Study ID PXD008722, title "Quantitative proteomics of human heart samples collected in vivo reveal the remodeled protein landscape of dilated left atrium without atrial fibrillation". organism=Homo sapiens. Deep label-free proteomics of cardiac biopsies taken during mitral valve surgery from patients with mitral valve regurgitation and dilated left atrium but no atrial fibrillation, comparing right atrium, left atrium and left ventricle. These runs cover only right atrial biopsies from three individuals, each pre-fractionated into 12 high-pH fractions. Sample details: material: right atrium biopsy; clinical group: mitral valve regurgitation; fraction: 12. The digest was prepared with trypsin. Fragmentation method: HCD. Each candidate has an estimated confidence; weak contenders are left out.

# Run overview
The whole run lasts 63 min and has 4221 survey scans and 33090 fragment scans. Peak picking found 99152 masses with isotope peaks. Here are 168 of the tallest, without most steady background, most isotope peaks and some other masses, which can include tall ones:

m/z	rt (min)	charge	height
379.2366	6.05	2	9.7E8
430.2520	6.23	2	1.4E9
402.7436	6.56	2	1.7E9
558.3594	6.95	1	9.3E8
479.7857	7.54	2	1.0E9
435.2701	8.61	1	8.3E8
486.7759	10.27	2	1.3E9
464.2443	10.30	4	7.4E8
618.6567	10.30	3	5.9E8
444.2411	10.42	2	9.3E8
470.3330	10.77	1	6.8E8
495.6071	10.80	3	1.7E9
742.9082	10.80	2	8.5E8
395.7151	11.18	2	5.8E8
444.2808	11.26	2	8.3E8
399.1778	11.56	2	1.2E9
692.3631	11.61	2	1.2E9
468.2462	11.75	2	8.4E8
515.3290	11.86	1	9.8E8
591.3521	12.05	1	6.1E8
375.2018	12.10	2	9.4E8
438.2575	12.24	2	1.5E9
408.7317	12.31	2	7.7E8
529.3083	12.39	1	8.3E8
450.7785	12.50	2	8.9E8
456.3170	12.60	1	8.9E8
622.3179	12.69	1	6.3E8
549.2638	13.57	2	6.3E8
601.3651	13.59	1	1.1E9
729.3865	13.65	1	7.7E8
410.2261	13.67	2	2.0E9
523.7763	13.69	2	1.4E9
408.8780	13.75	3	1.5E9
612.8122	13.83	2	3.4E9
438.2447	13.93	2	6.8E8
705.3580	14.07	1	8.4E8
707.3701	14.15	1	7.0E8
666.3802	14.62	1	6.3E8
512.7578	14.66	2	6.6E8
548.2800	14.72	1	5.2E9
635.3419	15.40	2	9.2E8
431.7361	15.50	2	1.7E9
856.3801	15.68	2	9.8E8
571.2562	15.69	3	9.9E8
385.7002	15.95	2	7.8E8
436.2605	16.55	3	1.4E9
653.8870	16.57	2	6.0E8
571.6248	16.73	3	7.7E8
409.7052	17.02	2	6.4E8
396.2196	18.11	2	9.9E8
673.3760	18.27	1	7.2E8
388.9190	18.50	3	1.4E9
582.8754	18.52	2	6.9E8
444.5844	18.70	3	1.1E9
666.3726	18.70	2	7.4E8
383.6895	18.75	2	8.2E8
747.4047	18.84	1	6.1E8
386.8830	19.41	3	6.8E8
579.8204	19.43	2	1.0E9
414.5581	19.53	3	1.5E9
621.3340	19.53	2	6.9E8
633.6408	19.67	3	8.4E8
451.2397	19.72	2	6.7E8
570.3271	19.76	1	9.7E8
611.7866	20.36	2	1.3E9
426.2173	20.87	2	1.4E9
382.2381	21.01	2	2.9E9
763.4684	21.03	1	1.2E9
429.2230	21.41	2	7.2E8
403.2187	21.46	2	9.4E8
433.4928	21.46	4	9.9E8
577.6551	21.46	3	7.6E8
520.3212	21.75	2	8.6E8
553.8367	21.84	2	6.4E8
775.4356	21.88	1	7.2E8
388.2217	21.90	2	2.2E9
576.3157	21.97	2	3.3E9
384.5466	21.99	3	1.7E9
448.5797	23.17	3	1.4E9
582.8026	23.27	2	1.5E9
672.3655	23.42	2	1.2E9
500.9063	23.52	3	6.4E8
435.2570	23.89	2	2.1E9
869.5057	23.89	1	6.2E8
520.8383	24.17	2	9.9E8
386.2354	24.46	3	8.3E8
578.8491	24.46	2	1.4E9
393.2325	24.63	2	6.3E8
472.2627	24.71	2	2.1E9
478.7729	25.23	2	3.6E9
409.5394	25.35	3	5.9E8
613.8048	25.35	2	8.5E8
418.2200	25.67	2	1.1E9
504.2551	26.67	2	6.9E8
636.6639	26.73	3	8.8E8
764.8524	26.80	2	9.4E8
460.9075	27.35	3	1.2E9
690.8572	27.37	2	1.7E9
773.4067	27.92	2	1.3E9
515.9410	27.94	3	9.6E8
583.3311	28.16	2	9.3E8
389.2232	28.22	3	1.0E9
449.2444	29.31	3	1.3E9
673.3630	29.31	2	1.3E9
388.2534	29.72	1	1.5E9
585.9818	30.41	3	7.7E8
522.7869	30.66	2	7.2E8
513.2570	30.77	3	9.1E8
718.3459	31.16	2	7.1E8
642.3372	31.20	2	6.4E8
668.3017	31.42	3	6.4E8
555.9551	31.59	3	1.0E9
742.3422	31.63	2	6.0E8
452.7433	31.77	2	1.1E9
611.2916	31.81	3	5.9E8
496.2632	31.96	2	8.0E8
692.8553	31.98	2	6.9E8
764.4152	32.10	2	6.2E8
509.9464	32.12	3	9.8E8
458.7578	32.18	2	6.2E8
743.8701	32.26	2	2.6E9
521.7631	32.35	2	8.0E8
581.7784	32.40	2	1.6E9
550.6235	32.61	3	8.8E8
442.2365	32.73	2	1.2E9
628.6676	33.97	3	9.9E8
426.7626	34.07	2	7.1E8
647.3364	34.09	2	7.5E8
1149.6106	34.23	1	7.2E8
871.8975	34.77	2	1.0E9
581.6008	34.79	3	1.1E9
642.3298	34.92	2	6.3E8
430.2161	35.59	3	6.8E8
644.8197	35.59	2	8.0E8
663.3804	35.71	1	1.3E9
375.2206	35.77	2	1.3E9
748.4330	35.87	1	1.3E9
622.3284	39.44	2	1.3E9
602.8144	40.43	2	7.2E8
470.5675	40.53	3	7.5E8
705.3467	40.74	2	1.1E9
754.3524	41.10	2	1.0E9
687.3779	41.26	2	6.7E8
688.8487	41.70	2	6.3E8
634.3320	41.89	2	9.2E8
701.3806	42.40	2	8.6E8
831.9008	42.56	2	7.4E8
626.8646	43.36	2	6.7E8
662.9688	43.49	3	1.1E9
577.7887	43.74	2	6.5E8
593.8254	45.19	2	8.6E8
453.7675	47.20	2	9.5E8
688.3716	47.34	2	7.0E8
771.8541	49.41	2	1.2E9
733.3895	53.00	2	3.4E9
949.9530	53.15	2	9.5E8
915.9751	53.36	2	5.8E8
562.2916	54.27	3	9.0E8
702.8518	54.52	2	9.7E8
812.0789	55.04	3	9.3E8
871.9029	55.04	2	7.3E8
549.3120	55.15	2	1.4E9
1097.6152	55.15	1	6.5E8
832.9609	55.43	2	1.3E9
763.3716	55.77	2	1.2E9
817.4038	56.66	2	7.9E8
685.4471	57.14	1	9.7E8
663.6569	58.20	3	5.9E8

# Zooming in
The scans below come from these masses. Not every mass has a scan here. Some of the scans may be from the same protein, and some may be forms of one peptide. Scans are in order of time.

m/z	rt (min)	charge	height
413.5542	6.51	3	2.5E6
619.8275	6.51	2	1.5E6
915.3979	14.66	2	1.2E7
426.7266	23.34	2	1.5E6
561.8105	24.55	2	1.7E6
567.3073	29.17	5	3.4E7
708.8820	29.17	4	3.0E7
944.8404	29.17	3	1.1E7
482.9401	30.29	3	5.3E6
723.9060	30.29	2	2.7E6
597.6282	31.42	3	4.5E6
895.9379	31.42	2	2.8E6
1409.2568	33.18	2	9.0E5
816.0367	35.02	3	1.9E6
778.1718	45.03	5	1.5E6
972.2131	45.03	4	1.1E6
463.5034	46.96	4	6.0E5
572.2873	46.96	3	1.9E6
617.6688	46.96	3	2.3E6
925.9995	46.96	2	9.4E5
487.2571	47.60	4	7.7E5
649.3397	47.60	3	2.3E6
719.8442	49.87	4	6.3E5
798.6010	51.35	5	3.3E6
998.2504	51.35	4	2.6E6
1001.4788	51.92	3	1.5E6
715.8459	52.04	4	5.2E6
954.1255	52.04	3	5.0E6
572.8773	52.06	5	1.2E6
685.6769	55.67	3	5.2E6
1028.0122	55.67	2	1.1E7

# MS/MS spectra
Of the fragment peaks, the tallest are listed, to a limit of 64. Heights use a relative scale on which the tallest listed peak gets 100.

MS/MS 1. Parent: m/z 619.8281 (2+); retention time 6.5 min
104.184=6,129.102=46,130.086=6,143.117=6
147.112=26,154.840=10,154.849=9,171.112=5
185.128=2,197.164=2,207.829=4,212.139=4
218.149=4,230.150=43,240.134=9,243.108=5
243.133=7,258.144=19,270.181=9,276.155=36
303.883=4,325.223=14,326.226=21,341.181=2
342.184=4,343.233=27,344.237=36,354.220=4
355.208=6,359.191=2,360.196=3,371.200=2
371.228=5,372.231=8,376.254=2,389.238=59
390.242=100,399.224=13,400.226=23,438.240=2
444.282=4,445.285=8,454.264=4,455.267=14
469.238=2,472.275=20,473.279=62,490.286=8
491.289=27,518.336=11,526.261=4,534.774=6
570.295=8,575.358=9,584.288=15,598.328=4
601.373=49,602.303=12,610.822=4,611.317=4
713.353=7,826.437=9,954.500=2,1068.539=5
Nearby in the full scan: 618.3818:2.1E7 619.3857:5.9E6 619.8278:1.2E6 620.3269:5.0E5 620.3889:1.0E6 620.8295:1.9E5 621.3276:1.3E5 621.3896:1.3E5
ID: VANQLDKDHAK [fairly high]
Annotated peaks: y1 +K at 147.112, y2 +A at 218.149, y3 +H at 355.208, y5 +KD at 598.328, y6 +D at 713.353, y7 +L at 826.437, y8 +Q at 954.500, y9 +N at 1068.539, y9^2 at 534.774, y10^2 +A at 570.295, b2 +VA at 171.112, y1-18 at 129.102, y1-17 at 130.086, y8-17^2 at 469.238, y9-17^2 at 526.261, a2 at 143.117, prec-18^2 at 610.822, prec-17^2 at 611.317

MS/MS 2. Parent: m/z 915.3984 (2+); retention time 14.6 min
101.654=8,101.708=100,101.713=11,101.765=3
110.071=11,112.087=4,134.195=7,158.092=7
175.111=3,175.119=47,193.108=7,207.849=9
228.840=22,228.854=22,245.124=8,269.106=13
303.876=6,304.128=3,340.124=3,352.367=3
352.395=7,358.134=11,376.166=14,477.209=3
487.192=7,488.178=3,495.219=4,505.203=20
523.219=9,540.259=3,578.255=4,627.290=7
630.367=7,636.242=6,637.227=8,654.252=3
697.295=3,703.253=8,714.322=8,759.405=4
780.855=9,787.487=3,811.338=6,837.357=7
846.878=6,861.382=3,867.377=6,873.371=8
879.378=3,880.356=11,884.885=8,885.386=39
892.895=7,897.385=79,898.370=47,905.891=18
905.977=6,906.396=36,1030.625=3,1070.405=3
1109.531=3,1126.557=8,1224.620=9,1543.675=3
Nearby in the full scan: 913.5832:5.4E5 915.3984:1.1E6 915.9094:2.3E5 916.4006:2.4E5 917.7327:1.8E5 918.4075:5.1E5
ID: HMSSMEHTEEGLRER selected as M+1 [low]
Annotated peaks: y1 +R at 175.119, y5 at 630.367, y6 +E at 759.405, y9 +HTE at 1126.557, y13^2 at 780.855, b2 +HM at 269.106, b6 at 703.253, b9 +HTE at 1070.405, y1-17 at 158.092, y9-17 at 1109.531, y13-17 at 1543.675, prec-17^2 at 906.396, imm H at 110.071, imm R-17 at 112.087

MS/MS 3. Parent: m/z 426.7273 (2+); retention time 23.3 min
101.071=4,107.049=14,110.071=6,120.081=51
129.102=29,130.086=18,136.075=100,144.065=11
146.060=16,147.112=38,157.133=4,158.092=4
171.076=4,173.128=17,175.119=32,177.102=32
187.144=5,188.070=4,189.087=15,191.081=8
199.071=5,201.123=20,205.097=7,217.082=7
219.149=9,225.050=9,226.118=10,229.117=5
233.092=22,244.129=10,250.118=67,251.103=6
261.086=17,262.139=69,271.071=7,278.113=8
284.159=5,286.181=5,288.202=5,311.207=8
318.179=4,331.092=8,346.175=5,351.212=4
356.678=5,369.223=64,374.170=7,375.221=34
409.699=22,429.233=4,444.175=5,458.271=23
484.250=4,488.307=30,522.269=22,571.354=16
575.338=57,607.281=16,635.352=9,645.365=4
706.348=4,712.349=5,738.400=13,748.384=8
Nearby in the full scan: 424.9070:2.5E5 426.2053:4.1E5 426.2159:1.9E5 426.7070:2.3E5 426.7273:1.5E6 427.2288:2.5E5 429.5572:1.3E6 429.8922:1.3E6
ID: NYSLIDK [fairly high]
Annotated peaks: y1 +K at 147.112, y2 +D at 262.139, y3 +I at 375.221, y4 +L at 488.307, y5 +S at 575.338, y6 +Y at 738.400, b2 +NY at 278.113, y1-18 at 129.102, y1-17 at 130.086, y2-18 at 244.129, b2-17 at 261.086, a2 at 250.118, int(SL-28) at 173.128, int(SL) at 201.123, int(ID) at 229.117, int(YS-18) at 233.092, int(YS) at 251.103, int(SLID) at 429.233, imm Y at 136.075

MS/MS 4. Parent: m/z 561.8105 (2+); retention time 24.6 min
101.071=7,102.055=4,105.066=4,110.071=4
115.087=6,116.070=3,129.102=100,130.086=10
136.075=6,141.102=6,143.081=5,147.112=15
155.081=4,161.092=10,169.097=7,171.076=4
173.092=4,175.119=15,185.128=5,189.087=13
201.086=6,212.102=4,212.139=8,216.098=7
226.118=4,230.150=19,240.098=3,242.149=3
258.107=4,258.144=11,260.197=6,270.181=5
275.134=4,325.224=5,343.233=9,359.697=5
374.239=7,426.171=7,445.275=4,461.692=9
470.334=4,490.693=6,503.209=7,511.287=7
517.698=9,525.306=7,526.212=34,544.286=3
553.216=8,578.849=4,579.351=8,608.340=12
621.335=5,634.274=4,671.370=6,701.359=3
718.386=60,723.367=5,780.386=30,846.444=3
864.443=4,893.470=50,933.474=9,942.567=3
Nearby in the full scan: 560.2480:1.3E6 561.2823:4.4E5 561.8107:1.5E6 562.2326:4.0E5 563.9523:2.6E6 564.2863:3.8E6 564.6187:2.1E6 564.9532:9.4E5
ID: TKLGDYANLK [high]
Annotated peaks: y1 +K at 147.112, y2 +L at 260.197, y3 +N at 374.239, y4 +A at 445.275, y5 +Y at 608.340, y6 +D at 723.367, y7 +G at 780.386, y8 +L at 893.470, y9^2 +K at 511.287, b2 +TK at 230.150, b3 +L at 343.233, b5^2 +GD at 258.144, y1-18 at 129.102, y1-17 at 130.086, b2-18 at 212.139, b3-18 at 325.224, imm Y at 136.075
Likely interfering peptide: TSSQPGFLER/2 at m/z 561.28, with y1 at 175.119, b2 at 189.087, y5 at 621.335, y6 at 718.386, y7 at 846.444, y8 at 933.474

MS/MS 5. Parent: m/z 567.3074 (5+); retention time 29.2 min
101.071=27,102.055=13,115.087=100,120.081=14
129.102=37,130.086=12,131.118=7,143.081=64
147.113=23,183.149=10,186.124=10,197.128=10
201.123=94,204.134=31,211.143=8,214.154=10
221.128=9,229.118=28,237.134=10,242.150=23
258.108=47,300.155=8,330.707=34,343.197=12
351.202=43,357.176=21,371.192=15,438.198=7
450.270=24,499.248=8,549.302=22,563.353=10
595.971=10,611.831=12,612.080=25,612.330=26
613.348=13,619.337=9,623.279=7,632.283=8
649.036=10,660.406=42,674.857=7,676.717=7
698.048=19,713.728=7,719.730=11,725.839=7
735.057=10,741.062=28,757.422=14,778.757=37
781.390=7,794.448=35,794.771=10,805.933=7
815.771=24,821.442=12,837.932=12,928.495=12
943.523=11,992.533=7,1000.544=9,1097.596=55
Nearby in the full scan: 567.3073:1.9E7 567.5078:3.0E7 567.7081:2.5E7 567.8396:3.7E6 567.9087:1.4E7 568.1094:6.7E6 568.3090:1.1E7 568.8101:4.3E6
ID: AADLQLEM[Oxidation]TQKPHKKPGPGEPLVFGK [high]
Annotated peaks: y1 +K at 147.113, y2 +G at 204.134, y3 +F at 351.202, y4 +V at 450.270, y5 +L at 563.353, y6 +P at 660.406, y6^2 at 330.707, y9 +PGE at 943.523, y10 +G at 1000.544, y11 +P at 1097.596, y11^2 at 549.302, y12^2 +K at 613.348, y15^2 +PHK at 794.448, y18^3 +TQK at 649.036, y19^3 +M[Oxidation] at 698.048, y20^3 +E at 741.062, y21^3 +L at 778.757, y22^3 +Q at 821.442, b2 +AA at 143.081, b3 +D at 258.108, b4 +L at 371.192, b5 +Q at 499.248, b6 +L at 612.330, y1-18 at 129.102, y1-17 at 130.086, y2-18 at 186.124, a2 at 115.087, a4 at 343.197, int(PL-28) at 183.149, int(DL-28) at 201.123, int(PL) at 211.143, int(LQ-28) at 214.154, int(DL) at 229.118, int(LQ) at 242.150, int(ADL) at 300.155, int(DLQ) at 357.176, int(PGPGE) at 438.198, imm Q at 101.071, imm E at 102.055, imm F at 120.081

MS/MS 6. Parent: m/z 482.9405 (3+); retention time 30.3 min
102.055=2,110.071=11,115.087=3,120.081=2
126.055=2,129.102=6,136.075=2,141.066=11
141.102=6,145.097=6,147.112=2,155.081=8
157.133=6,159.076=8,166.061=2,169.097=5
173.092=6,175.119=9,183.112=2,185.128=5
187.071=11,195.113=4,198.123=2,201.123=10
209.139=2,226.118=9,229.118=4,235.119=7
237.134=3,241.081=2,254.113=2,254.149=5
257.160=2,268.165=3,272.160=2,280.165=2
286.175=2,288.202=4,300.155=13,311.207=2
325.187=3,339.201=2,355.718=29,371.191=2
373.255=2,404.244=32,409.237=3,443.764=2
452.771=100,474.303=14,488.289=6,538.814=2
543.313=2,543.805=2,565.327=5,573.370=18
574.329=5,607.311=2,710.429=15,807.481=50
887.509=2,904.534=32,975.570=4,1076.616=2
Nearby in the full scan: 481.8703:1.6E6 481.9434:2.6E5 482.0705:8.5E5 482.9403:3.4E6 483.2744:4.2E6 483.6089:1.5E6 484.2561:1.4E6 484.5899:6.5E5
ID: ADLATAPPHVTVVR [high]
Annotated peaks: y1 +R at 175.119, y3 +VV at 373.255, y4 +T at 474.303, y5 +V at 573.370, y6 +H at 710.429, y6^2 at 355.718, y7 +P at 807.481, y7^2 at 404.244, y8 +P at 904.534, y8^2 at 452.771, y9 +A at 975.570, y9^2 at 488.289, y10 +T at 1076.616, y10^2 at 538.814, y11^2 +A at 574.329, b2 +AD at 187.071, b3 +L at 300.155, b4 +A at 371.191, y2-17 at 257.160, y8-17 at 887.509, y8-18^2 at 443.764, y11-18^2 at 565.327, a2 at 159.076, a3 at 272.160, int(AP-28) at 141.102, int(AT-28) at 145.097, int(AT-18) at 155.081, int(LA-28) at 157.133, int(AP) at 169.097, int(AT) at 173.092, int(VT-18) at 183.112, int(LA) at 185.128, int(PP) at 195.113, int(VT) at 201.123, int(HV-28) at 209.139, int(DL) at 229.118, int(PH) at 235.119, int(HV) at 237.134, int(LAT-18) at 268.165, int(LAT) at 286.175, imm H at 110.071

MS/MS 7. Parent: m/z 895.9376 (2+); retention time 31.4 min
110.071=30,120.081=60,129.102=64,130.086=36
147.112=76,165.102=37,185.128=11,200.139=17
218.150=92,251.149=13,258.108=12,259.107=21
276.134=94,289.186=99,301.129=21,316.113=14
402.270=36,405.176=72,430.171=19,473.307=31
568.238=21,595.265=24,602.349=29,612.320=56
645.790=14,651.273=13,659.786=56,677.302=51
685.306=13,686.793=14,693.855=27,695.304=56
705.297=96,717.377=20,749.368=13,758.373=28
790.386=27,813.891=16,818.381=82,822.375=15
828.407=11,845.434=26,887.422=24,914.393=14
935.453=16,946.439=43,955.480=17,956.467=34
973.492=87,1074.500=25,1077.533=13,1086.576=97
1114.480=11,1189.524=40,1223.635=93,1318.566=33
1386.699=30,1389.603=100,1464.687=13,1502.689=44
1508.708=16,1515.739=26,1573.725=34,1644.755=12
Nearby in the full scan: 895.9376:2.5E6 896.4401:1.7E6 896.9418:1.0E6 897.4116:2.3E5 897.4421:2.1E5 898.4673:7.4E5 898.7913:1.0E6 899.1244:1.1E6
ID: FQEYHIQQN[Deamidated]EALAAK [high]
Annotated peaks: y1 +K at 147.112, y2 +A at 218.150, y3 +A at 289.186, y4 +L at 402.270, y5 +A at 473.307, y6 +E at 602.349, y7 +N[Deamidated] at 717.377, y8 +Q at 845.434, y9 +Q at 973.492, y10 +I at 1086.576, y11 +H at 1223.635, y11^2 at 612.320, y12 +Y at 1386.699, y12^2 at 693.855, y13 +E at 1515.739, y13^2 at 758.373, b2 +FQ at 276.134, b3 +E at 405.176, b4 +Y at 568.238, b5 +H at 705.297, b6 +I at 818.381, b7 +Q at 946.439, b8 +Q at 1074.500, b9 +N[Deamidated] at 1189.524, b9^2 at 595.265, b10 +E at 1318.566, b10^2 at 659.786, b11 +A at 1389.603, b11^2 at 695.304, b12 +L at 1502.689, b13 +A at 1573.725, b14 +A at 1644.755, y1-18 at 129.102, y1-17 at 130.086, y2-18 at 200.139, y8-17 at 828.407, y9-18 at 955.480, y9-17 at 956.467, y13-18^2 at 749.368, b2-17 at 259.107, b10-17^2 at 651.273, b11-17^2 at 686.793, a5 at 677.302, a6 at 790.386, prec-17^2 at 887.422, int(AL) at 185.128, int(HI) at 251.149, int(QE) at 258.108, int(YH) at 301.129, int(N[Deamidated]EA) at 316.113, int(EYH) at 430.171, imm H at 110.071, imm F at 120.081

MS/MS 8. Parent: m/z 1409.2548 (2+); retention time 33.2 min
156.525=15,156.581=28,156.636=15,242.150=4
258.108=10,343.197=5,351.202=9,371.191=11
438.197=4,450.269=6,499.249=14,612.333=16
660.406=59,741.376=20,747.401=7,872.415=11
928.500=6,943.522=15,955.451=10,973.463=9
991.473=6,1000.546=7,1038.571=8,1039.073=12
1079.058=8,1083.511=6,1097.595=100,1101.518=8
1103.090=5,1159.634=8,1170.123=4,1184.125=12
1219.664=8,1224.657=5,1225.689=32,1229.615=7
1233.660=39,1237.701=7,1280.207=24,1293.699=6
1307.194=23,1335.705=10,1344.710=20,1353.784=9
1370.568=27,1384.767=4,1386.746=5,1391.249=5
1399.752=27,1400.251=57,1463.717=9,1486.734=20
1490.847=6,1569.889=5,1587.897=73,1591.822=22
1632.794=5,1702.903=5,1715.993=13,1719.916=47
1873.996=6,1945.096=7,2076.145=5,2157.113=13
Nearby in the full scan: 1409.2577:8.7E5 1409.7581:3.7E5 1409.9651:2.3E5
ID: AADLQLEMTQKPHKKPGPGEPLVFGK selected as M+1 [high]
Annotated peaks: y3 +FGK at 351.202, y4 +V at 450.269, y6 +PL at 660.406, y9 +PGE at 943.522, y10 +G at 1000.546, y11 +P at 1097.595, y12 +K at 1225.689, y13 +K at 1353.784, y14 +H at 1490.847, y15 +P at 1587.897, y16 +K at 1715.993, y18 +TQ at 1945.096, y19 +M at 2076.145, y19^2 at 1038.571, y20^2 +E at 1103.090, y21^2 +L at 1159.634, y23^2 +LQ at 1280.207, b3 +AAD at 258.108, b4 +L at 371.191, b5 +Q at 499.249, b6 +L at 612.333, b7 +E at 741.376, b8 +M at 872.415, b9 +T at 973.463, b10 +Q at 1101.518, b11 +K at 1229.615, b13 +PH at 1463.717, b14 +K at 1591.822, b15 +K at 1719.916, b17 +PG at 1873.996, b20 +PGE at 2157.113, b20^2 at 1079.058, b22^2 +PL at 1184.125, b23^2 +V at 1233.660, b24^2 +F at 1307.194, b25^2 +G at 1335.705, y15-18 at 1569.889, b9-18 at 955.451, b10-18 at 1083.511, b15-17 at 1702.903, b17-18^2 at 928.500, b23-18^2 at 1224.657, a4 at 343.197, prec-18^2 at 1399.752, prec-17^2 at 1400.251, int(LQ) at 242.150, int(PGPGE) at 438.197, y19^2 M+1 at 1039.073

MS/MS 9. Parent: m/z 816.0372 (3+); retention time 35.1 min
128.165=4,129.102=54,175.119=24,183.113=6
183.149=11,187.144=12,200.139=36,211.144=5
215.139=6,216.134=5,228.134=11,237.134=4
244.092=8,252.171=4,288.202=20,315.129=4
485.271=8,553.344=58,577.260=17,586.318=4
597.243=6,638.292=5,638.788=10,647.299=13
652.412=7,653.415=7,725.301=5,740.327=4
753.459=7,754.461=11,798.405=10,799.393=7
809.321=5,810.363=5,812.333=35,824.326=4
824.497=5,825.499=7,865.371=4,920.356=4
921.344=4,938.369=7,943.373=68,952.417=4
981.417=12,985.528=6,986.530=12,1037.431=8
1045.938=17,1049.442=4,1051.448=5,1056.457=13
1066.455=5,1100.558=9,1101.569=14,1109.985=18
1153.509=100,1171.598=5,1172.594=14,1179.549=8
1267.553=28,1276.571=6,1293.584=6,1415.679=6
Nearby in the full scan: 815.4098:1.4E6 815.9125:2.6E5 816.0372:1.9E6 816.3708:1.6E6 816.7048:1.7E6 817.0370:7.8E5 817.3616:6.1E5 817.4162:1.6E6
ID: NLKETMC[Carbamidomethyl]SSKNPIMSQC[Carbamidomethyl]FDR [high]
Annotated peaks: y1 +R at 175.119, y4 +C[Carbamidomethyl]FD at 597.243, y5 +Q at 725.301, y6 +S at 812.333, y7 +M at 943.373, y8 +I at 1056.457, y9 +P at 1153.509, y9^2 at 577.260, y10 +N at 1267.553, y14^2 at 865.371, y16^2 +TM at 981.417, y17^2 +E at 1045.938, y18^2 +K at 1109.985, y18^3 at 740.327, b2 +NL at 228.134, b4 +KE at 485.271, b5 +T at 586.318, b9 at 1051.448, b10 +K at 1179.549, b11 +N at 1293.584, b11^2 at 647.299, y17-17^2 at 1037.431, b11-17 at 1276.571, b11-18^2 at 638.292, b11-17^2 at 638.788, a2 at 200.139, prec-17^3 at 810.363, int(PI-28) at 183.149, int(PI) at 211.144, int(SK) at 216.134

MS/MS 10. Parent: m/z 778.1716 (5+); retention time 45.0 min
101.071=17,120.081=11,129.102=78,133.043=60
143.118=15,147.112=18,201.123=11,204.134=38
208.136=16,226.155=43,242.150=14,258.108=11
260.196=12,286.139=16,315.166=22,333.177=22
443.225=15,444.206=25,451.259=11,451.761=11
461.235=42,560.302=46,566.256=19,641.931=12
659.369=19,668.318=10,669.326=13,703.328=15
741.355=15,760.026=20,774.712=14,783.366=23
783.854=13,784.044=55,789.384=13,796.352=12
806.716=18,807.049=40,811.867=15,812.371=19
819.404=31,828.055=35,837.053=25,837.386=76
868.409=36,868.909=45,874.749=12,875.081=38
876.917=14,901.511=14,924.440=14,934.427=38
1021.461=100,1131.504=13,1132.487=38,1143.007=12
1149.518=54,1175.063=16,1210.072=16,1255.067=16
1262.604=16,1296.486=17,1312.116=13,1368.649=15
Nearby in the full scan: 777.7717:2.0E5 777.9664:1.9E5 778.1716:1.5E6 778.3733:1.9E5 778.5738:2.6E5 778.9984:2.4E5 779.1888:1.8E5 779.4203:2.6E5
ID: PKYYEDKPQGGAC[Carbamidomethyl]AGLKEDLGAC[Carbamidomethyl]LLQSDC[Carbamidomethyl]VVQEGK selected as M+3 [high]
Annotated peaks: y1 +K at 147.112, y2 +G at 204.134, y3 +E at 333.177, y4 +Q at 461.235, y5 +V at 560.302, y6 +V at 659.369, y7 +C[Carbamidomethyl] at 819.404, y8 +D at 934.427, y9 +S at 1021.461, y10 +Q at 1149.518, y11 +L at 1262.604, b2 +PK at 226.155, b6 at 796.352, b7 +K at 924.440, b15^2 at 811.867, b16^2 +L at 868.409, b19^3 +KED at 703.328, b21^3 +LG at 760.026, b22^2 +A at 1175.063, b23^2 +C[Carbamidomethyl] at 1255.067, b23^3 at 837.053, b24^3 +L at 874.749, y1-18 at 129.102, y3-18 at 315.166, y4-18 at 443.225, y4-17 at 444.206, y10-18 at 1131.504, y10-17 at 1132.487, y10-18^2 at 566.256, int(LQ) at 242.150, int(QE) at 258.108, int(DLG) at 286.139, imm Q at 101.071, imm C(cam) at 133.043, b15^2 M+1 at 812.371, b23^3 M+1 at 837.386, b16^2 M+1 at 868.909, b24^3 M+1 at 875.081

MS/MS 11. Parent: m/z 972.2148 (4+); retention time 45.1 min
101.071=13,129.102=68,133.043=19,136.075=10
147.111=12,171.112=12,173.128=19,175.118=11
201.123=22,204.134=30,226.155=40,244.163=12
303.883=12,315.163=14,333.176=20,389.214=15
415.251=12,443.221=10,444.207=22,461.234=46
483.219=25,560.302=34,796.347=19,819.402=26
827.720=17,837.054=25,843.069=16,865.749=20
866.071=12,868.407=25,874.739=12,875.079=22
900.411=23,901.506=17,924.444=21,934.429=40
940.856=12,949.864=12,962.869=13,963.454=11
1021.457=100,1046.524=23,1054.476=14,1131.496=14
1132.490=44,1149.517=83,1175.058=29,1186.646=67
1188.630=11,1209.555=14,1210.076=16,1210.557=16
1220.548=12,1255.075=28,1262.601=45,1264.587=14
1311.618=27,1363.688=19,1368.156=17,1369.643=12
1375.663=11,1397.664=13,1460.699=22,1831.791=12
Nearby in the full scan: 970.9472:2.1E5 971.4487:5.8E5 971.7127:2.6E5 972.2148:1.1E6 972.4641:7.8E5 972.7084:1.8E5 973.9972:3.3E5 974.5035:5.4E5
ID: PKYYEDKPQGGAC[Carbamidomethyl]AGLKEDLGAC[Carbamidomethyl]LLQSDC[Carbamidomethyl]VVQEGK selected as M+2 [high]
Annotated peaks: y1 +K at 147.111, y2 +G at 204.134, y3 +E at 333.176, y4 +Q at 461.234, y5 +V at 560.302, y7 +C[Carbamidomethyl]V at 819.402, y8 +D at 934.429, y9 +S at 1021.457, y10 +Q at 1149.517, y11 +L at 1262.601, b2 +PK at 226.155, b3 +Y at 389.214, b6 +YED at 796.347, b7 +K at 924.444, b16^2 at 868.407, b22^2 at 1175.058, b23^2 +C[Carbamidomethyl] at 1255.075, b23^3 at 837.054, b24^2 +L at 1311.618, b24^3 at 874.739, b25^2 +L at 1368.156, y1-18 at 129.102, y3-18 at 315.163, y4-18 at 443.221, y4-17 at 444.207, y10-17 at 1132.490, int(GL) at 171.112, imm Q at 101.071, imm C(cam) at 133.043, imm Y at 136.075, b24^3 M+1 at 875.079

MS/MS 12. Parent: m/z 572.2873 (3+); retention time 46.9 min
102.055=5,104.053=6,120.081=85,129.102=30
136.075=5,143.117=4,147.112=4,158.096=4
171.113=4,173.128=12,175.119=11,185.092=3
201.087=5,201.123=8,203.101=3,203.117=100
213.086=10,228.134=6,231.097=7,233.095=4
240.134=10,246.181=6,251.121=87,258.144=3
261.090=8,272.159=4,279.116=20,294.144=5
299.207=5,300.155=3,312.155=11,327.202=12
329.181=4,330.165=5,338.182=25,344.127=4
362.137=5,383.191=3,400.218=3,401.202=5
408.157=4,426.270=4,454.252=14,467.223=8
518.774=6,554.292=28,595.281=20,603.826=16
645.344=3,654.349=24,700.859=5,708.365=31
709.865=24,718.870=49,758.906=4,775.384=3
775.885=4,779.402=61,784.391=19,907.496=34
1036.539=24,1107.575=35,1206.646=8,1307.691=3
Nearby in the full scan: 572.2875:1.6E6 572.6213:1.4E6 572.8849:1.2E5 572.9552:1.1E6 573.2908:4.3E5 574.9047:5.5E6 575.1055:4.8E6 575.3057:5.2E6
ID: FMETVAEKALQEYR [high]
Annotated peaks: y1 +R at 175.119, y2 +Y at 338.182, y3 +E at 467.223, y4 +Q at 595.281, y5 +L at 708.365, y6 +A at 779.402, y7 +K at 907.496, y7^2 at 454.252, y8 +E at 1036.539, y8^2 at 518.774, y9 +A at 1107.575, y9^2 at 554.292, y10 +V at 1206.646, y10^2 at 603.826, y11 +T at 1307.691, y11^2 at 654.349, y12^2 +E at 718.870, y13^2 +M at 784.391, b2 +FM at 279.116, b3 +E at 408.157, y11-18^2 at 645.344, y12-18^2 at 709.865, y13-18^2 at 775.384, y13-17^2 at 775.885, a2 at 251.121, int(VA-28) at 143.117, int(VA) at 171.113, int(TV-28) at 173.128, int(AE) at 201.087, int(TV) at 201.123, int(ET-28) at 203.101, int(ET-18) at 213.086, int(ET) at 231.097, int(ME-28) at 233.095, int(EK-18) at 240.134, int(EK) at 258.144, int(ME) at 261.090, int(TVA) at 272.159, int(VAE) at 300.155, int(ETV-18) at 312.155, int(AEK) at 329.181, int(ETV) at 330.165, int(MET-18) at 344.127, int(MET) at 362.137, int(AEKA) at 400.218, int(ETVA) at 401.202, imm E at 102.055, imm M at 104.053, imm F at 120.081, imm Y at 136.075

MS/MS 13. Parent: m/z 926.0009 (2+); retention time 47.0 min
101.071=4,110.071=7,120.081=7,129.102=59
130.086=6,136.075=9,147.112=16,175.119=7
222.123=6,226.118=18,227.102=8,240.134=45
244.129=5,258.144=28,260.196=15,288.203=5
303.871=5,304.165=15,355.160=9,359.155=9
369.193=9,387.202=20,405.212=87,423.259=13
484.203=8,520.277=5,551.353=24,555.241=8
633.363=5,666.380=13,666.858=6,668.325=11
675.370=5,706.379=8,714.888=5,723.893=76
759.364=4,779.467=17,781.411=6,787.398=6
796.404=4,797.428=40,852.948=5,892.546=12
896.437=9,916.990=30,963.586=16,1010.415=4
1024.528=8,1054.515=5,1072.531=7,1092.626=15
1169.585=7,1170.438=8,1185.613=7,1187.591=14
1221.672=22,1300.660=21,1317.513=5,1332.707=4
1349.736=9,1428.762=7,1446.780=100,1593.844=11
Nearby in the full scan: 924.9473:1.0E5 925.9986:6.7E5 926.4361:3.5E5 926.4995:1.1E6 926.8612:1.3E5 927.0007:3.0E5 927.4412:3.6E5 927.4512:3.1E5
ID: EKFPQEEAIIDKYIK [high]
Annotated peaks: y1 +K at 147.112, y2 +I at 260.196, y3 +Y at 423.259, y4 +K at 551.353, y5 +D at 666.380, y6 +I at 779.467, y7 +I at 892.546, y8 +A at 963.586, y9 +E at 1092.626, y10 +E at 1221.672, y11 +Q at 1349.736, y11^2 at 675.370, y12 +P at 1446.780, y12^2 at 723.893, y13 +F at 1593.844, y13^2 at 797.428, b2 +EK at 258.144, b3 +F at 405.212, b6 +PQE at 759.364, b9 +EAI at 1072.531, b10 +I at 1185.613, b13^2 +DKY at 796.404, b14^2 +I at 852.948, y1-18 at 129.102, y1-17 at 130.086, y11-17 at 1332.707, y11-17^2 at 666.858, y12-18^2 at 714.888, b2-18 at 240.134, b3-18 at 387.202, b9-18 at 1054.515, b13-18^2 at 787.398, prec-18^2 at 916.990, int(PQ) at 226.118, int(DK) at 244.129, int(PQE) at 355.160, int(PQEE) at 484.203, int(IDKY) at 520.277, int(PQEEA) at 555.241, int(PQEEAI) at 668.325, imm Q at 101.071, imm F at 120.081, imm Y at 136.075

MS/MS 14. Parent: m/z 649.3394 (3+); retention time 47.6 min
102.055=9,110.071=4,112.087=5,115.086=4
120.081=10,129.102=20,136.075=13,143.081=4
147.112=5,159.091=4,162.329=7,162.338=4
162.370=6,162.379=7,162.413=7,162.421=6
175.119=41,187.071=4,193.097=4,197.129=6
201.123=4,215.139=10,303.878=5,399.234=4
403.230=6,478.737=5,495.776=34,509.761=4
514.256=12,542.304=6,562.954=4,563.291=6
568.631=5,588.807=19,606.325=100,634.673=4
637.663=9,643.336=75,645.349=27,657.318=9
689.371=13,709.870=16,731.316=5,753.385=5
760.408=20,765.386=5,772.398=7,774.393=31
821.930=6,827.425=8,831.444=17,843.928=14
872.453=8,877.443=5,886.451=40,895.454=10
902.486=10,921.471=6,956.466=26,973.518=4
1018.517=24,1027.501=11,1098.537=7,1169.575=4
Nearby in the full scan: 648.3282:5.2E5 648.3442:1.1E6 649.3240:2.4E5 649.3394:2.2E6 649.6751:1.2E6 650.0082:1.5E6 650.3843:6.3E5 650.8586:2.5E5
ID: ELREELGEAAAAFRVER [high]
Annotated peaks: y1 +R at 175.119, y3 +VE at 403.230, y9^2 at 495.776, y11^2 +GE at 588.807, y12^2 +L at 645.349, y13^2 +E at 709.870, y14^2 +E at 774.393, y15^3 +R at 568.631, y16^3 +L at 606.325, b3 +ELR at 399.234, b5 +EE at 657.318, b7 +LG at 827.425, b8 +E at 956.466, b8^2 at 478.737, b9 +A at 1027.501, b9^2 at 514.256, b10 +A at 1098.537, b11 +A at 1169.575, b14^2 +AFR at 772.398, b15^2 +V at 821.930, b16^2 +E at 886.451, y4-17 at 542.304, y5-17 at 689.371, y6-17 at 760.408, y7-17 at 831.444, y8-17 at 902.486, y9-17 at 973.518, y14-18^2 at 765.386, y15-17^2 at 843.928, b16-18^2 at 877.443, a1 at 102.055, a2 at 215.139, prec-18^3 at 643.336, int(AA-28) at 115.086, int(AA) at 143.081, int(GE) at 187.071, imm R-17 at 112.087, imm F at 120.081

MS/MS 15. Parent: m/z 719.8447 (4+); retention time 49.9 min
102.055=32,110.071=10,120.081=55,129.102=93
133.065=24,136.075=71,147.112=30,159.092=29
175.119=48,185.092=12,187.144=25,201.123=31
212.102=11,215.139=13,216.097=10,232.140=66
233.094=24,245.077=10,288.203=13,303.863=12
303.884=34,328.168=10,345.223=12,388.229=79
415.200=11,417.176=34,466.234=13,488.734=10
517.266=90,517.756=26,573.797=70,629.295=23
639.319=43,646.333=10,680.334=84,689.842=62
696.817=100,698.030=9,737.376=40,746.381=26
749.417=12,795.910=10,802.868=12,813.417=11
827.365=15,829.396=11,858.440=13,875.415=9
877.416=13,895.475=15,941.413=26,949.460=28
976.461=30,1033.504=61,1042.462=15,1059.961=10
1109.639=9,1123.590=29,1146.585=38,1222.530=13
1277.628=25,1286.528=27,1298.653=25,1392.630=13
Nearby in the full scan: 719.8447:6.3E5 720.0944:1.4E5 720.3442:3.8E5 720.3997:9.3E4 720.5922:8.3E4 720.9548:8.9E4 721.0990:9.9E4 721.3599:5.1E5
ID: KHAHLTDTEIMTLVDETNM[Oxidation]YEGVGR [high]
Annotated peaks: y1 +R at 175.119, y2 +G at 232.140, y4 +GV at 388.229, y6 +YE at 680.334, y7 +M[Oxidation] at 827.365, y8 +N at 941.413, y9 +T at 1042.462, y11 +DE at 1286.528, b9 at 1033.504, b10 +I at 1146.585, b10^2 at 573.797, b11 +M at 1277.628, b11^2 at 639.319, b12^2 +T at 689.842, b13^2 +L at 746.381, b14^2 +V at 795.910, y8-64 at 877.416, y11-64 at 1222.530, b13-18^2 at 737.376, int(LT-28) at 187.144, int(LT) at 215.139, int(TN) at 216.097, int(MT) at 233.094, int(DE) at 245.077, imm E at 102.055, imm H at 110.071, imm Y at 136.075

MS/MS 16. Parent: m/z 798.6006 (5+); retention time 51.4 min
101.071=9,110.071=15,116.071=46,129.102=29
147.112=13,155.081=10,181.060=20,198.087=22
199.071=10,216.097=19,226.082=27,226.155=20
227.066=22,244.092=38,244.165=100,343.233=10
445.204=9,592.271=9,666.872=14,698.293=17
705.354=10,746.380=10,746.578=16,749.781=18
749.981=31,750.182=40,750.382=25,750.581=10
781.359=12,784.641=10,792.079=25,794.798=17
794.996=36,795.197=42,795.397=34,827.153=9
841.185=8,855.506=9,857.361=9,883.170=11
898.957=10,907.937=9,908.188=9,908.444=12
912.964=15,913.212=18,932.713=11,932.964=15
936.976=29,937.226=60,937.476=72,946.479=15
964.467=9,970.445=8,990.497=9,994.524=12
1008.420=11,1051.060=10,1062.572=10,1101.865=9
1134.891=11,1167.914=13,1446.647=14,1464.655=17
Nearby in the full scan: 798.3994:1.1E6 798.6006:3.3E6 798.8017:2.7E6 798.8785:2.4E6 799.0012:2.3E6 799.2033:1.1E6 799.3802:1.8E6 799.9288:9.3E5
ID: QDPGTELLHC[Carbamidomethyl]ENEDLIC[Carbamidomethyl]FKDIKPAATHHYLVVPK selected as M+1 [low]
Annotated peaks: y1 +K at 147.112, y2 +P at 244.165, y3 +V at 343.233, y7 at 855.506, y12^2 at 666.872, y18^2 at 1062.572, y32^5 at 749.781, b2 +QD at 244.092, y1-18 at 129.102, y2-18 at 226.155, b2-18 at 226.082, b2-17 at 227.066, a1 at 101.071, a2 at 216.097, prec-18^5 at 794.798, prec-17^5 at 794.996, imm H at 110.071, y32^5 M+1 at 749.981, y32^5 M+2 at 750.182, y32^5 M+3 at 750.382, prec-17^5 M+1 at 795.197, prec-17^5 M+2 at 795.397

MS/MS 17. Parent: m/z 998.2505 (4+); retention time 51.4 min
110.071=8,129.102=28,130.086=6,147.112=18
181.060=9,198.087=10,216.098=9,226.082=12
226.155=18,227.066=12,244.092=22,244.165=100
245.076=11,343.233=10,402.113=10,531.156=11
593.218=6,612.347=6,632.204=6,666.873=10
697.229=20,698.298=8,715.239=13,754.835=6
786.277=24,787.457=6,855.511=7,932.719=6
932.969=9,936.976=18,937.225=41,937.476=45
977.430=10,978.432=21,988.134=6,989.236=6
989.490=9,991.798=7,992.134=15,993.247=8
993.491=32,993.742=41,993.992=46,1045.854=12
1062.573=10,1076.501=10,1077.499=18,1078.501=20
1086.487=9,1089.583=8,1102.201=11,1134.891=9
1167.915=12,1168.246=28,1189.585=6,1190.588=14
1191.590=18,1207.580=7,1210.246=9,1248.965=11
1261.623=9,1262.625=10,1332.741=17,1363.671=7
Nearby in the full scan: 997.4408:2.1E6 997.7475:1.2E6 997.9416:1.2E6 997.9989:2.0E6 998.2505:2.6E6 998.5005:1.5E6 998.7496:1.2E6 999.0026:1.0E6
ID: QDPGTELLHC[Carbamidomethyl]ENEDLIC[Carbamidomethyl]FKDIKPAATHHYLVVPK selected as M+2 [fairly high]
Annotated peaks: y1 +K at 147.112, y2 +P at 244.165, y3 +V at 343.233, y7 at 855.511, y12 at 1332.741, y12^2 at 666.873, y14^2 +IK at 787.457, y18^2 at 1062.573, y32^4 at 936.976, b2 +QD at 244.092, y1-18 at 129.102, y1-17 at 130.086, y2-18 at 226.155, b2-18 at 226.082, b2-17 at 227.066, a2 at 216.098, prec-18^4 at 993.247, prec-17^4 at 993.491, imm H at 110.071, y32^4 M+1 at 937.225, y32^4 M+2 at 937.476, prec-17^4 M+1 at 993.742, prec-17^4 M+2 at 993.992

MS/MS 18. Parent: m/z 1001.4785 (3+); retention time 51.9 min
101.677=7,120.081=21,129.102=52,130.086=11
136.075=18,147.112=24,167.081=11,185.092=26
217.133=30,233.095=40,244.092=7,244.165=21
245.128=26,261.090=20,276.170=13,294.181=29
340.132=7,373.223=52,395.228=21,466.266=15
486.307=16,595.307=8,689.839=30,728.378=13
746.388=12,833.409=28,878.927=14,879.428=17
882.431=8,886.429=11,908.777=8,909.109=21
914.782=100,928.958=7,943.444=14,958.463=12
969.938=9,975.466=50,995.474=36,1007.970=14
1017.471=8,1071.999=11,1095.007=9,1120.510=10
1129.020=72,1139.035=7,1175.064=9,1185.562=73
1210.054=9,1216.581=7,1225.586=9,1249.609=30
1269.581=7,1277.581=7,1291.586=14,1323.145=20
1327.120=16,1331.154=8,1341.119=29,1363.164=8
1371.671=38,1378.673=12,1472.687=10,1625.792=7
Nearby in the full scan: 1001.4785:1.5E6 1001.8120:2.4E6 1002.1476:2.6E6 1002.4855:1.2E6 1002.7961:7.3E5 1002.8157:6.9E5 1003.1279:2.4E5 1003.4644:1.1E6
ID: EMPFKINQEEQRPVQMMYQEATFK [high]
Annotated peaks: y1 +K at 147.112, y2 +F at 294.181, y3 +T at 395.228, y4 +A at 466.266, y5 +E at 595.307, y7 +YQ at 886.429, y8 +M at 1017.471, y12 at 1472.687, y14^2 +QR at 878.927, y15^2 +E at 943.444, y16^2 +E at 1007.970, y17^2 +Q at 1071.999, y18^2 +N at 1129.020, y19^2 +I at 1185.562, y20^2 +K at 1249.609, y21^2 +F at 1323.145, y21^3 at 882.431, y22^2 +P at 1371.671, y22^3 at 914.782, y23^3 +M at 958.463, b2 +EM at 261.090, b6 at 746.388, y1-18 at 129.102, y1-17 at 130.086, y2-18 at 276.170, y18-17^2 at 1120.510, y22-17^2 at 1363.164, b3-18 at 340.132, b6-18 at 728.378, a2 at 233.095, prec-18^3 at 995.474, int(PF-28) at 217.133, int(PF) at 245.128, int(PFK) at 373.223, int(PFKI) at 486.307, imm F at 120.081, imm Y at 136.075, y14^2 M+1 at 879.428

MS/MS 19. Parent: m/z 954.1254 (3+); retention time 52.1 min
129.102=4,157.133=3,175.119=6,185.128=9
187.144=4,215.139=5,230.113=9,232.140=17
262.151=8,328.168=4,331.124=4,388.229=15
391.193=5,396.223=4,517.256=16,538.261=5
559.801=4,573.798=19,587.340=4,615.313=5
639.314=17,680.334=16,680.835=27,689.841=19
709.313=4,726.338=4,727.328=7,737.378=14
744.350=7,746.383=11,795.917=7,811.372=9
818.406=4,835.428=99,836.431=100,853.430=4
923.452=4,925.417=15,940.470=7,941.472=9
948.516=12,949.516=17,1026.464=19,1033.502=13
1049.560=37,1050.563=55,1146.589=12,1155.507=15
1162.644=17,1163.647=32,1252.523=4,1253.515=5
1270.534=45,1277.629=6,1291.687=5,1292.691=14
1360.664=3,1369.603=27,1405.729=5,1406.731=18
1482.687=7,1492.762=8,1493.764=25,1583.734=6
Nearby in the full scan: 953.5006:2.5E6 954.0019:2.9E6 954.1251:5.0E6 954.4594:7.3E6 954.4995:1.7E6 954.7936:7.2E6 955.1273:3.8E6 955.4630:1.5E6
Relative to scan 15, the neutral mass is about 16.00 Da lighter. The peaks in common include scan 15's b11^2, b12^2, b13^2, b14^2, y1, y2, y4 and y6. Shifted by that mass: scan 15's y7 to 811.372, y8 to 925.417, y9 to 1026.464, y11 to 1270.534.
ID: KHAHLTDTEIMTLVDETNMYEGVGR [high]
Annotated peaks: y1 +R at 175.119, y2 +G at 232.140, y4 +GV at 388.229, y6 +YE at 680.334, y7 +M at 811.372, y8 +N at 925.417, y9 +T at 1026.464, y10 +E at 1155.507, y11 +D at 1270.534, y12 +V at 1369.603, y13 +L at 1482.687, y14 +T at 1583.734, b5 at 587.340, b9 at 1033.502, b9^2 at 517.256, b10 +I at 1146.589, b10^2 at 573.798, b11 +M at 1277.629, b11^2 at 639.314, b12^2 +T at 689.841, b13^2 +L at 746.383, b14^2 +V at 795.917, b15^2 +D at 853.430, y11-18 at 1252.523, y11-17 at 1253.515, b12-18 at 1360.664, b12-18^2 at 680.835, b13-18^2 at 737.378, int(LT-28) at 187.144, int(LT) at 215.139
Likely interfering peptide: LATQSNEITIPVTFESR/2 at m/z 953.50, with b2 at 185.128, y2 at 262.151, y3 at 391.193, y4 at 538.261, b6 at 615.313, b7 at 744.350, y7 at 835.428, y8 at 948.516, y9 at 1049.560, y10 at 1162.644, y11 at 1291.687, y12 at 1405.729, y13 at 1492.762

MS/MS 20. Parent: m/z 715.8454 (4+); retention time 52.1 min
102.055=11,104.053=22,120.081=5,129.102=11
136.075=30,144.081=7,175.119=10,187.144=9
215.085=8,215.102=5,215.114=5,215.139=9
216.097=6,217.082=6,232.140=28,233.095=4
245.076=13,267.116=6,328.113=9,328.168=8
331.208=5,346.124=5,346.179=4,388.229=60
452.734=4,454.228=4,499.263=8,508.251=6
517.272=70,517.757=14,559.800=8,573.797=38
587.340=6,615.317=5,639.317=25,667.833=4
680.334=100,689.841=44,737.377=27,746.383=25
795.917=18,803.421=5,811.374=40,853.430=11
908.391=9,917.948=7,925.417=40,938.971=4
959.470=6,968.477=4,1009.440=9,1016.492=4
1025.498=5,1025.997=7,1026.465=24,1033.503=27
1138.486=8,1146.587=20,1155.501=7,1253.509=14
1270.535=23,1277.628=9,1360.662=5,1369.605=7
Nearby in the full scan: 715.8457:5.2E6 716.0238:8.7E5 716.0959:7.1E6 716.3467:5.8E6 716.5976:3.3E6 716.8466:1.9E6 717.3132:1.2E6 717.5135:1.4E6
The same neutral mass as scan 19, in a different charge state and at about the same time. The peaks in common include scan 19's y4, y6, y7, y8, y9, y10, y11 and y12.
ID: KHAHLTDTEIMTLVDETNMYEGVGR [high]
Annotated peaks: y1 +R at 175.119, y2 +G at 232.140, y3 +V at 331.208, y4 +G at 388.229, y5 +E at 517.272, y6 +Y at 680.334, y7 +M at 811.374, y8 +N at 925.417, y9 +T at 1026.465, y10 +E at 1155.501, y11 +D at 1270.535, y12 +V at 1369.605, b5 at 587.340, b7 +TD at 803.421, b8^2 +T at 452.734, b9 +E at 1033.503, b10 +I at 1146.587, b10^2 at 573.797, b11 +M at 1277.628, b11^2 at 639.317, b12^2 +T at 689.841, b13^2 +L at 746.383, b14^2 +V at 795.917, b15^2 +D at 853.430, b16^2 +E at 917.948, b17^2 +T at 968.477, b18^2 +N at 1025.498, y2-17 at 215.114, y5-18 at 499.263, y8-17 at 908.391, y9-17 at 1009.440, y10-17 at 1138.486, y11-17 at 1253.509, b9-18^2 at 508.251, b12-18 at 1360.662, b13-18^2 at 737.377, b17-18^2 at 959.470, int(LT-28) at 187.144, int(MT-18) at 215.085, int(VD) at 215.102, int(LT) at 215.139, int(TN) at 216.097, int(TD) at 217.082, int(MT) at 233.095, int(DE) at 245.076, int(DTE-18) at 328.113, int(IMT-18) at 328.168, int(DTE) at 346.124, int(IMT) at 346.179, imm E at 102.055, imm M at 104.053, imm Y at 136.075, b18^2 M+1 at 1025.997

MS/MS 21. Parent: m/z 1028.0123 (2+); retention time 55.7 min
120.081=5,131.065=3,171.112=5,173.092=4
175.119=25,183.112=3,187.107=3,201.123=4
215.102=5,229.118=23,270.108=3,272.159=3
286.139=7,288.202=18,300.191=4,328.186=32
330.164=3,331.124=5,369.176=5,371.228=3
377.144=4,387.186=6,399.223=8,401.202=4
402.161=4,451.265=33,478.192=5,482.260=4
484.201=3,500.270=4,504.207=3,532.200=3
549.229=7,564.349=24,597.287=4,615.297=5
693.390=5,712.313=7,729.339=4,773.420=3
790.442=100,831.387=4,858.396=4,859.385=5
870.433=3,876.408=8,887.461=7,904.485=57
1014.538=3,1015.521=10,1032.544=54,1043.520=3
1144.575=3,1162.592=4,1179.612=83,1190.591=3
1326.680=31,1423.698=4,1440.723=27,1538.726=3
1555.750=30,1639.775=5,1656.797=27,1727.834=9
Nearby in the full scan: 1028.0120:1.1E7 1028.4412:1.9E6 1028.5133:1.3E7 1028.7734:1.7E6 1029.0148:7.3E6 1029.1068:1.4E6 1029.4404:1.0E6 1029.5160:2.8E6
ID: LDVATDNFFQNPELYIR [high]
Annotated peaks: y1 +R at 175.119, y2 +I at 288.202, y3 +Y at 451.265, y4 +L at 564.349, y5 +E at 693.390, y6 +P at 790.442, y7 +N at 904.485, y8 +Q at 1032.544, y9 +F at 1179.612, y10 +F at 1326.680, y11 +N at 1440.723, y12 +D at 1555.750, y13 +T at 1656.797, y14 +A at 1727.834, b2 +LD at 229.118, b3 +V at 328.186, b4 +A at 399.223, b5 +T at 500.270, b6 +D at 615.297, b7 +N at 729.339, b8 +F at 876.408, y6-17 at 773.420, y7-17 at 887.461, y8-18 at 1014.538, y8-17 at 1015.521, y9-17 at 1162.592, y11-17 at 1423.698, y12-17 at 1538.726, y13-17 at 1639.775, b5-18 at 482.260, b6-18 at 597.287, b7-17 at 712.313, b8-18 at 858.396, b8-17 at 859.385, a2 at 201.123, a3 at 300.191, a4 at 371.228, int(VA) at 171.112, int(AT) at 173.092, int(DV-28) at 187.107, int(DV) at 215.102, int(VAT) at 272.159, int(DVA) at 286.139, int(TDN) at 331.124, int(DNF) at 377.144, int(DVAT) at 387.186, int(ATDN) at 402.161, int(TDNF) at 478.192, imm F at 120.081

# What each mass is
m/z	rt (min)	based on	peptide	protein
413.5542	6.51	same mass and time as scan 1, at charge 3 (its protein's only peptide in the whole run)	VANQLDKDHAK	MTSS1 (rests on one peptide)
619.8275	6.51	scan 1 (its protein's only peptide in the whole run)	VANQLDKDHAK	MTSS1 (rests on one peptide)
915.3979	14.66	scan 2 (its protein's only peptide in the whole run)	HMSSMEHTEEGLRER selected as M+1 (uncertain)	BCAS3, if the peptide is right (rests on one peptide)
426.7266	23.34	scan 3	NYSLIDK	ARHGAP10 (or a close relative)
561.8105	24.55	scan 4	TKLGDYANLK	SPTA1
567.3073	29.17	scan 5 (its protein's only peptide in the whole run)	AADLQLEM[Oxidation]TQKPHKKPGPGEPLVFGK	BCAT2 (rests on one peptide)
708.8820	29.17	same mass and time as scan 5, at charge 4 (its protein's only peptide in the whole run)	AADLQLEM[Oxidation]TQKPHKKPGPGEPLVFGK	BCAT2 (rests on one peptide)
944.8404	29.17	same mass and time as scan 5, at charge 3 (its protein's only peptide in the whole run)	AADLQLEM[Oxidation]TQKPHKKPGPGEPLVFGK	BCAT2 (rests on one peptide)
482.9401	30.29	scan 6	ADLATAPPHVTVVR	LRRC47
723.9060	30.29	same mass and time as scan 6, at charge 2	ADLATAPPHVTVVR	LRRC47
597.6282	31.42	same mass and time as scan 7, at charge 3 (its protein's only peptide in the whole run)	FQEYHIQQN[Deamidated]EALAAK	TIMM9 (rests on one peptide)
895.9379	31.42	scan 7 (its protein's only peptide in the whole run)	FQEYHIQQN[Deamidated]EALAAK	TIMM9 (rests on one peptide)
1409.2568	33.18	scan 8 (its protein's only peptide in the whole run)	AADLQLEMTQKPHKKPGPGEPLVFGK selected as M+1	BCAT2 (rests on one peptide)
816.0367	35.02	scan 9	NLKETMC[Carbamidomethyl]SSKNPIMSQC[Carbamidomethyl]FDR	MYO1C
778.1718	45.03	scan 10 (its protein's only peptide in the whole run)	PKYYEDKPQGGAC[Carbamidomethyl]AGLKEDLGAC[Carbamidomethyl]LLQSDC[Carbamidomethyl]VVQEGK selected as M+3	COA5 (rests on one peptide)
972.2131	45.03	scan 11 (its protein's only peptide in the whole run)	PKYYEDKPQGGAC[Carbamidomethyl]AGLKEDLGAC[Carbamidomethyl]LLQSDC[Carbamidomethyl]VVQEGK selected as M+2	COA5 (rests on one peptide)
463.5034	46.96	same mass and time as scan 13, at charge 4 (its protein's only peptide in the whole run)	EKFPQEEAIIDKYIK	RETSAT (rests on one peptide)
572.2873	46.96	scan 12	FMETVAEKALQEYR	CLU
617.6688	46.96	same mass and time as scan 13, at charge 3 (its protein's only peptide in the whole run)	EKFPQEEAIIDKYIK	RETSAT (rests on one peptide)
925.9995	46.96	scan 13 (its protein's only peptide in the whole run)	EKFPQEEAIIDKYIK	RETSAT (rests on one peptide)
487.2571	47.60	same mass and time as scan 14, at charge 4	ELREELGEAAAAFRVER	NUDT16
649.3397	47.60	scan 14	ELREELGEAAAAFRVER	NUDT16
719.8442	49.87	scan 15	KHAHLTDTEIMTLVDETNM[Oxidation]YEGVGR	PFDN1
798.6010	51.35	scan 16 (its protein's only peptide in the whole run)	QDPGTELLHC[Carbamidomethyl]ENEDLIC[Carbamidomethyl]FKDIKPAATHHYLVVPK selected as M+1 (uncertain)	HINT3, if the peptide is right (rests on one peptide)
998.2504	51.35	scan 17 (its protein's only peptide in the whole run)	QDPGTELLHC[Carbamidomethyl]ENEDLIC[Carbamidomethyl]FKDIKPAATHHYLVVPK selected as M+2	HINT3 (rests on one peptide)
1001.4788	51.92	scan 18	EMPFKINQEEQRPVQMMYQEATFK	SERPINB9
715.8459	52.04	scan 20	KHAHLTDTEIMTLVDETNMYEGVGR	PFDN1
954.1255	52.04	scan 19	KHAHLTDTEIMTLVDETNMYEGVGR	PFDN1
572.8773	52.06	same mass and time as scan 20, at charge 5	KHAHLTDTEIMTLVDETNMYEGVGR	PFDN1
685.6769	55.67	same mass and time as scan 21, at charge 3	LDVATDNFFQNPELYIR	DCUN1D1
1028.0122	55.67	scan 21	LDVATDNFFQNPELYIR	DCUN1D1